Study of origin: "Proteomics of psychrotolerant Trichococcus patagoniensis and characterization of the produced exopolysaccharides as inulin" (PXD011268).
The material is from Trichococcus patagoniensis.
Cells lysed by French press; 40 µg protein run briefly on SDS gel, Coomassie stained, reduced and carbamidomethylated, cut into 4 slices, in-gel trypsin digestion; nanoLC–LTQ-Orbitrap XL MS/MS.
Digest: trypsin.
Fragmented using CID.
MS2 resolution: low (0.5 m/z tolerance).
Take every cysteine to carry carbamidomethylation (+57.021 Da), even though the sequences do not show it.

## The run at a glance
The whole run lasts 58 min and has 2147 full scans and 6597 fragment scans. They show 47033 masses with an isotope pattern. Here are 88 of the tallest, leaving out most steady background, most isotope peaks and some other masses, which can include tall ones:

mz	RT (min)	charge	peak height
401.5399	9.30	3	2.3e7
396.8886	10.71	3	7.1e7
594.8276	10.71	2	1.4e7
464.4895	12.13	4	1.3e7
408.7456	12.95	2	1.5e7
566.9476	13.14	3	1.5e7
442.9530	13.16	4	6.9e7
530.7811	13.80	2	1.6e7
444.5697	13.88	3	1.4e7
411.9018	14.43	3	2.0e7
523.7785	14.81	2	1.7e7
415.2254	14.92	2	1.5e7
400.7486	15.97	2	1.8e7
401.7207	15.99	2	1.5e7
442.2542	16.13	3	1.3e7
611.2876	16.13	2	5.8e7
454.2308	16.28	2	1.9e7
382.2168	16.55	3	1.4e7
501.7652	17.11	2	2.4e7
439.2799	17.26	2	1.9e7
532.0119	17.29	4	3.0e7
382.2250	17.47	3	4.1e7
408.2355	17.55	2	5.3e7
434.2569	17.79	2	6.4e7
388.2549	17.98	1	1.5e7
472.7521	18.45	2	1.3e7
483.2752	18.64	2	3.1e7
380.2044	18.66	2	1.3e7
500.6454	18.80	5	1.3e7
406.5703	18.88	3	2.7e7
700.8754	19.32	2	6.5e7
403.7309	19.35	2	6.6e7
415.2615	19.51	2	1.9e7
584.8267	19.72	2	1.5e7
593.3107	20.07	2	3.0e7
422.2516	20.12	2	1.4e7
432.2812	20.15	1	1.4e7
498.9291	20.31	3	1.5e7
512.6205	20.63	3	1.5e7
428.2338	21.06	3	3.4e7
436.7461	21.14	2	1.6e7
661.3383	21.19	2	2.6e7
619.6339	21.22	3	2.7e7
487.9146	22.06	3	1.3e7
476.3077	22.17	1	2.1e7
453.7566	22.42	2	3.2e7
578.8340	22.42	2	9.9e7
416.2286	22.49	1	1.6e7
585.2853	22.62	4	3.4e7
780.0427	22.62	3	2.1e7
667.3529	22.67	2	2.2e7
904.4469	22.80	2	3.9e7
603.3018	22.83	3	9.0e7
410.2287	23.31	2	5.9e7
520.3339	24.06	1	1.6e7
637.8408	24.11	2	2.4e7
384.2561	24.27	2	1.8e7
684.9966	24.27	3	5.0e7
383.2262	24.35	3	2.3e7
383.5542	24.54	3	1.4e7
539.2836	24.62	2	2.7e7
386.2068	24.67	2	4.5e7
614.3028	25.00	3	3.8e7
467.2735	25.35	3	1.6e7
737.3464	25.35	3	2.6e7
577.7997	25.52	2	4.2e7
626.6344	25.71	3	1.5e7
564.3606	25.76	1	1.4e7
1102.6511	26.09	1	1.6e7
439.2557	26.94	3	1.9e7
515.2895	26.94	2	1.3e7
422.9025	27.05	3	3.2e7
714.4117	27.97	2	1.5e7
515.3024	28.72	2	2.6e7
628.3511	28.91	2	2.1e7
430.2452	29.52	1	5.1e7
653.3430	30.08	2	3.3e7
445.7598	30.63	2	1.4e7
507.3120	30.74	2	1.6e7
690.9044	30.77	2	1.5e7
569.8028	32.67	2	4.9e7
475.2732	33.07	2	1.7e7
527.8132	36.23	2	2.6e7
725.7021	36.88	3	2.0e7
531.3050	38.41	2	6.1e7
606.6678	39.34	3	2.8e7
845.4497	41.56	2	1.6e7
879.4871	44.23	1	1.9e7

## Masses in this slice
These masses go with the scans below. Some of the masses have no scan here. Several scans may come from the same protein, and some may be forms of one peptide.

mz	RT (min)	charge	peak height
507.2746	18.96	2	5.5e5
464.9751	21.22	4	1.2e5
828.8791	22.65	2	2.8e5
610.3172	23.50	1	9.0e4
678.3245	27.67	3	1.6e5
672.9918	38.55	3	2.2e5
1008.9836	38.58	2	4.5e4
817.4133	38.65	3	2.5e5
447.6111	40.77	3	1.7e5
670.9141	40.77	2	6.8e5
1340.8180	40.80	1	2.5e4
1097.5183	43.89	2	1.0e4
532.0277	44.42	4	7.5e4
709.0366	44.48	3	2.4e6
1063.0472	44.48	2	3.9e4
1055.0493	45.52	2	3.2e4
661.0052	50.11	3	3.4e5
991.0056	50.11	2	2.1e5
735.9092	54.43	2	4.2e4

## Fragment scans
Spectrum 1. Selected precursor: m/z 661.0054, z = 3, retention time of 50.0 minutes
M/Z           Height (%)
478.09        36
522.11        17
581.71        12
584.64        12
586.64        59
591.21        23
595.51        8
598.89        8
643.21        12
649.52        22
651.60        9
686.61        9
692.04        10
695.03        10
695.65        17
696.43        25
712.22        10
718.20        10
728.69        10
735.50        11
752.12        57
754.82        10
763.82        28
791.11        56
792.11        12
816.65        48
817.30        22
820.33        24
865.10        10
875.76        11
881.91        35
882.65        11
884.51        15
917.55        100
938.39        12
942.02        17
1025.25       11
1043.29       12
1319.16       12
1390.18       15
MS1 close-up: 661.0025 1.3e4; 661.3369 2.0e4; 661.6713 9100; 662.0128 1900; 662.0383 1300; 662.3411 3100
Ion assignments:
478.09  y4+
591.21  y5+
791.11  y7+
938.39  y8+
584.64  y10++
692.04  y12++
735.50  y13++
763.82  y14++
820.33  y15++
884.51  y16++
712.22  b7+
1043.29  b10+
522.11  b10++
595.51  b11++
695.65  b13++
752.12  b14++
816.65  b15++
882.65  b16++
917.55  b17++
754.82  y14-H2O++
1025.25  b10-H2O+
586.64  b11-H2O++
686.61  b13-H2O++
792.11  y7+ M+1
Rank 1: VNQIGSLTETFEAIEMAK (0.99)

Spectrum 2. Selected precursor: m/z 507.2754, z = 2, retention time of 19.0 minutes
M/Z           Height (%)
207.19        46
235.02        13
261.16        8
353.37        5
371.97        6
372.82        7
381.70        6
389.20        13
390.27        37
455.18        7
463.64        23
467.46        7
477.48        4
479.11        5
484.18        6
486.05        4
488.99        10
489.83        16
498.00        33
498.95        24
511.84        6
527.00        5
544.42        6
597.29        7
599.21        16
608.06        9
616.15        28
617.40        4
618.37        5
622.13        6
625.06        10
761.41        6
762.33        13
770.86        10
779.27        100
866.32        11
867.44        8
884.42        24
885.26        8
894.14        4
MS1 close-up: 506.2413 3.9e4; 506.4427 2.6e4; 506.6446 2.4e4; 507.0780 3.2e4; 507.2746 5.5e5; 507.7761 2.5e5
Ion assignments:
261.16  y2+
389.20  y3+
616.15  y5+
779.27  y6+
390.27  y6++
463.64  y7++
235.02  b2+
625.06  b5+
599.21  y5-NH3+
761.41  y6-H2O+
762.33  y6-NH3+
608.06  b5-NH3+
207.19  a2+
597.29  a5+
498.00  p-H2O++
Rank 1: SFYNLKNK (0.98)

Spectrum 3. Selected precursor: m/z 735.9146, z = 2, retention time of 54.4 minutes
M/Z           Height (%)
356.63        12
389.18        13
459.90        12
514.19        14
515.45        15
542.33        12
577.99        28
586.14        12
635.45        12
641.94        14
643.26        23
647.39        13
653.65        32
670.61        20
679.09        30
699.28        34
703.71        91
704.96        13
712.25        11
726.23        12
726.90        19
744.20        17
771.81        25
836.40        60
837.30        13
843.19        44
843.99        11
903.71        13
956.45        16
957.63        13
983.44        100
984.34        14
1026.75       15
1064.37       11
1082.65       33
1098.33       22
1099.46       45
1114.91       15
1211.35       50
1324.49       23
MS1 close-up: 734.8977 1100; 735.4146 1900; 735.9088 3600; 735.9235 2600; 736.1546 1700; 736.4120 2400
Ion assignments:
699.28  y7+
836.40  y8+
983.44  y9+
1082.65  y10+
641.94  y12++
843.19  b8+
514.19  b10++
1098.33  b11+
1324.49  b13+
744.20  a7+
1211.35  y11+ or b12+
726.90  p-H2O++
837.30  y8+ M+1
984.34  y9+ M+1
Rank 1: MGAEVFHALAAILK (0.99)

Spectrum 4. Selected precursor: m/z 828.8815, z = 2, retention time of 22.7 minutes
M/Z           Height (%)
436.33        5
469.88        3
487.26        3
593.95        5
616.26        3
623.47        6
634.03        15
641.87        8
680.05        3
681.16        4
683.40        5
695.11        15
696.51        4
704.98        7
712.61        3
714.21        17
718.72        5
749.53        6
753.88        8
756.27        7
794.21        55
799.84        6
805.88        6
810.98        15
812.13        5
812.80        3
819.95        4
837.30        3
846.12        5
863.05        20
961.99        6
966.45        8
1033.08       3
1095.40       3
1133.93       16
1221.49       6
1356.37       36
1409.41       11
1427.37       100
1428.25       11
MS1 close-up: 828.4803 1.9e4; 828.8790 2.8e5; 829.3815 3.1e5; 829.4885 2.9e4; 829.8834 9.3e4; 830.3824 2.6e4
Ion assignments:
863.05  y9+
1033.08  y11+
1221.49  y13+
695.11  b7+
794.21  b8+
966.45  b10+
1095.40  b11+
1356.37  b14+
1427.37  b15+
714.21  b15++
846.12  y9-NH3+
1409.41  b15-H2O+
1428.25  b15+ M+1
Rank 1: SKGYSTAVGDEGGFAPN (0.99)

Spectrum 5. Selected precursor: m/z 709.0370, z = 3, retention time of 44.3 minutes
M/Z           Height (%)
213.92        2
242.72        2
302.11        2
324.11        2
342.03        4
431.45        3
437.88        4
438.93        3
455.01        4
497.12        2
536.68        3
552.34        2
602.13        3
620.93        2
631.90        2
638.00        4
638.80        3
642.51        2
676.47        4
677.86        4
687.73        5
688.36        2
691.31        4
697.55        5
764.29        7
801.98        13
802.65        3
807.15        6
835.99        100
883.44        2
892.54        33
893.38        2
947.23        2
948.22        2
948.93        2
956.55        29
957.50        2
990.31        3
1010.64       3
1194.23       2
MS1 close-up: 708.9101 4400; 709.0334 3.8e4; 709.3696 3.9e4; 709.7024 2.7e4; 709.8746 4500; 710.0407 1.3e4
Relative to scan 1, this peptide measures about 144.09 Da heavier. Shifted by that mass, divided by the ion's charge: scan 1's y14++ to 835.99 (y15++ here), y15++ to 892.54 (y16++ here), y16++ to 956.55 (y17++ here).
Ion assignments:
835.99  y15++
892.54  y16++
956.55  y17++
342.03  b3+
990.31  b18++
Rank 1: VNQIGSLTETFEAIEM[+15.9949]AKK (0.90)

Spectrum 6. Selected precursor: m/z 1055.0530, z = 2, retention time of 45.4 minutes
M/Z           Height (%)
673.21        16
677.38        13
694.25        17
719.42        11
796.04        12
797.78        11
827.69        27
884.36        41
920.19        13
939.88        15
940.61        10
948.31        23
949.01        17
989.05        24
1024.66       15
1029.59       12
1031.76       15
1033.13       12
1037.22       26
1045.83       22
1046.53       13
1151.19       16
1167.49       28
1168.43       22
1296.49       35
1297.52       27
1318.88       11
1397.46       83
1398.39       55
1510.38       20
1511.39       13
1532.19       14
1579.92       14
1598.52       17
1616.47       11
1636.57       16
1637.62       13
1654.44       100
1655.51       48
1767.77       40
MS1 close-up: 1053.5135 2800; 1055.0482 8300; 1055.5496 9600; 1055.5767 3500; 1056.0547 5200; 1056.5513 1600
Compared with scan 5, the neutral mass is about 16.00 Da lighter. Moved by the same mass, divided by the ion's charge: scan 5's y15++ to 827.69, y16++ to 884.36, y17++ to 948.31.
Ion assignments:
719.42  y6+
1167.49  y10+
1296.49  y11+
1397.46  y12+
1510.38  y13+
1654.44  y15+
827.69  y15++
1767.77  y16+
884.36  y16++
948.31  y17++
1636.57  y15-H2O+
694.25  b7-H2O+
1045.83  p-H2O++
1168.43  y10+ M+1
1297.52  y11+ M+1
1398.39  y12+ M+1
1511.39  y13+ M+1
1637.62  y15-H2O+ M+1
1655.51  y15+ M+1
Rank 1: VNQIGSLTETFEAIEMAKK (0.90)

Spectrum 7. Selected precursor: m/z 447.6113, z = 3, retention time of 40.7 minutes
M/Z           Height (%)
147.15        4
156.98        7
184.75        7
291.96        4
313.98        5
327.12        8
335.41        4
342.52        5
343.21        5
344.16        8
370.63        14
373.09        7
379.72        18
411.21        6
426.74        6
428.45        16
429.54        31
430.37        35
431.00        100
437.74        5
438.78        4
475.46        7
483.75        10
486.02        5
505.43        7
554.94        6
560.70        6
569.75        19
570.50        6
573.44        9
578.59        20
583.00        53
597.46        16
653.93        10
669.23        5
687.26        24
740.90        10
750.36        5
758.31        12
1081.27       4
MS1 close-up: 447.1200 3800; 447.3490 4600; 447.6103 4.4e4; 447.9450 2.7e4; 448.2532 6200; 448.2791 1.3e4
Ion assignments:
373.09  y3+
486.02  y4+
573.44  y5+
687.26  y6+
344.16  y6++
758.31  y7+
379.72  y7++
429.54  y8++
578.59  y11++
313.98  b3+
583.00  b6+
291.96  b6++
428.45  b9++
1081.27  b11+
597.46  b12++
669.23  y6-H2O+
370.63  y7-H2O++
569.75  y11-H2O++
750.36  b8-H2O+
156.98  a2+
Rank 1: AIELGVANSILIK (0.99)

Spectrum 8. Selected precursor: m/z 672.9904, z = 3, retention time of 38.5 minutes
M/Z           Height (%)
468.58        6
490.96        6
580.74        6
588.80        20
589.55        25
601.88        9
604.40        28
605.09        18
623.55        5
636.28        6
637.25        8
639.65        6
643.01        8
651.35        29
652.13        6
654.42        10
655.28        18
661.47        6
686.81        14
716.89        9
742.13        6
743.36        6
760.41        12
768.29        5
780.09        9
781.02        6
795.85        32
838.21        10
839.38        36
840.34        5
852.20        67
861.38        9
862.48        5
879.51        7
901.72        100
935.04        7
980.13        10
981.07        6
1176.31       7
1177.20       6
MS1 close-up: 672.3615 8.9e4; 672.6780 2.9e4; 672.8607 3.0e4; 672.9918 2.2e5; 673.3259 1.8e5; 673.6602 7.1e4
Ion assignments:
637.25  y11++
760.41  y13++
795.85  y14++
852.20  y15++
901.72  y16++
601.88  y10++ or y16+++
Rank 1: DVVLAMDAASSEFYNKEK (0.90)

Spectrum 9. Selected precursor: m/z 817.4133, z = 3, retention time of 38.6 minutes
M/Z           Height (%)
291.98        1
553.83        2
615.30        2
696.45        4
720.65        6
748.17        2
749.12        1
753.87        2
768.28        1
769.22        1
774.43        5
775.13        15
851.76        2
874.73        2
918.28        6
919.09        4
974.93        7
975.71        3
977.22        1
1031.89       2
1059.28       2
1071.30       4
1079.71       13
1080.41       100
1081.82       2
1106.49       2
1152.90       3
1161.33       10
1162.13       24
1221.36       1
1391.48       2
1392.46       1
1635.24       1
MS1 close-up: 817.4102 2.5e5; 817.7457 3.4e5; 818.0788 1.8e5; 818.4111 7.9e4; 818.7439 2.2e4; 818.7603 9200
Ion assignments:
1221.36  y10+
1391.48  y12+
696.45  y12++
918.28  y16++
974.93  y17++
1031.89  y18++
1080.41  y19++
720.65  y19+++
1161.33  y20++
775.13  y20+++
615.30  b5+
1392.46  y12+ M+1
Rank 1: KYPIISIEDGLDENDWEGTKK (0.99)

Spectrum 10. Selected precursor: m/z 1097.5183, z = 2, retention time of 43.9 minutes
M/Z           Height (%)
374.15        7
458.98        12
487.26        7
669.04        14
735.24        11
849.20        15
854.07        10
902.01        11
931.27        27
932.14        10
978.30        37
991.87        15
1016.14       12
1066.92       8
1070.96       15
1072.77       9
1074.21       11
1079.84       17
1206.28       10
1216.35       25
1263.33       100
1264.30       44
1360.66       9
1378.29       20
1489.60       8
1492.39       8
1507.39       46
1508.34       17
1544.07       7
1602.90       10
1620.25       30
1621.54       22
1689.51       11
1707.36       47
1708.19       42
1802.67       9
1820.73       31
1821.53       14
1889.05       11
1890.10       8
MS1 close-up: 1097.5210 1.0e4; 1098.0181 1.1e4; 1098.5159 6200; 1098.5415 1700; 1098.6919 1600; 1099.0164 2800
Ion assignments:
735.24  y6+
849.20  y7+
978.30  y8+
1206.28  y10+
1263.33  y11+
1378.29  y12+
1507.39  y13+
1620.25  y14+
1707.36  y15+
854.07  y15++
1820.73  y16+
1016.14  y18++
374.15  b3+
487.26  b4+
931.27  b8+
1216.35  b11+
1689.51  y15-H2O+
1802.67  y16-H2O+
902.01  y16-H2O++
669.04  b6-H2O+
458.98  a4+
932.14  b8+ M+1
1264.30  y11+ M+1
1508.34  y13+ M+1
1708.19  y15+ M+1
Rank 1: YPIISIEDGLDENDWEGTK (0.99)

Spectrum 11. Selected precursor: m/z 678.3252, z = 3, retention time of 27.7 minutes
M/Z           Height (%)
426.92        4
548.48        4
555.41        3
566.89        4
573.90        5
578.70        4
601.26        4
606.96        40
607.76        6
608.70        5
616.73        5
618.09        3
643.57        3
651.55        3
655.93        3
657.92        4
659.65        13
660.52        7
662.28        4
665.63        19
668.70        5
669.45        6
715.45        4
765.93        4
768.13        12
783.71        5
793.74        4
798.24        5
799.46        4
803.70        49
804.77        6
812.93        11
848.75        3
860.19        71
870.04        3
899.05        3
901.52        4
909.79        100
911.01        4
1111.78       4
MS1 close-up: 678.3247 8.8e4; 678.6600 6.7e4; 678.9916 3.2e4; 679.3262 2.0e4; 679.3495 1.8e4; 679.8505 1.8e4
Against scan 8, this peptide measures about 16.00 Da heavier. Moved by the same mass, divided by the ion's charge: that scan's y13++ to 768.13, y14++ to 803.70, y15++ to 860.19, y16++ to 909.79.
Ion assignments:
768.13  y13++
803.70  y14++
860.19  y15++
909.79  y16++
606.96  y16+++
Rank 1: DVVLAM[+15.9949]DAASSEFYNKEK (0.60)

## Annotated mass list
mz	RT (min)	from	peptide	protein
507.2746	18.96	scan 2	SFYNLKNK	eno
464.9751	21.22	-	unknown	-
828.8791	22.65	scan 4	SKGYSTAVGDEGGFAPN	eno
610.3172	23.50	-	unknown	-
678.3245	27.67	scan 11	DVVLAM[+15.9949]DAASSEFYNKEK (uncertain)	eno, if the peptide is right
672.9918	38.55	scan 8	DVVLAMDAASSEFYNKEK	eno
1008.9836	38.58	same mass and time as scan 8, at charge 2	DVVLAMDAASSEFYNKEK	eno
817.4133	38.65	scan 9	KYPIISIEDGLDENDWEGTKK	eno
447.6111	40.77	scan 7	AIELGVANSILIK	eno
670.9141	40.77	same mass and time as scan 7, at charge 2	AIELGVANSILIK	eno
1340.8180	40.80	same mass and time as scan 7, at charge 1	AIELGVANSILIK	eno
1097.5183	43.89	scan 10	YPIISIEDGLDENDWEGTK	eno
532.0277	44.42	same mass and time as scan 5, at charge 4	VNQIGSLTETFEAIEM[+15.9949]AKK	eno
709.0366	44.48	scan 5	VNQIGSLTETFEAIEM[+15.9949]AKK	eno
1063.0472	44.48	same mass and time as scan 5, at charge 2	VNQIGSLTETFEAIEM[+15.9949]AKK	eno
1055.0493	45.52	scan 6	VNQIGSLTETFEAIEMAKK	eno
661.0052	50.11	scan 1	VNQIGSLTETFEAIEMAK	eno
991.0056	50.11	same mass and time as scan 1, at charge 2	VNQIGSLTETFEAIEMAK	eno
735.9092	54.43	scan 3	MGAEVFHALAAILK	eno

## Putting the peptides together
- Scans 1, 2, 3, 4, 5, 6, 7, 8, 9 and 10: 9 peptides of Enolase (eno, A0A2T5IN80). These scans cover residues 181-211, 236-253, 281-301, 328-359 and 425-432 of its 432 residues. Scan 11 may belong here too.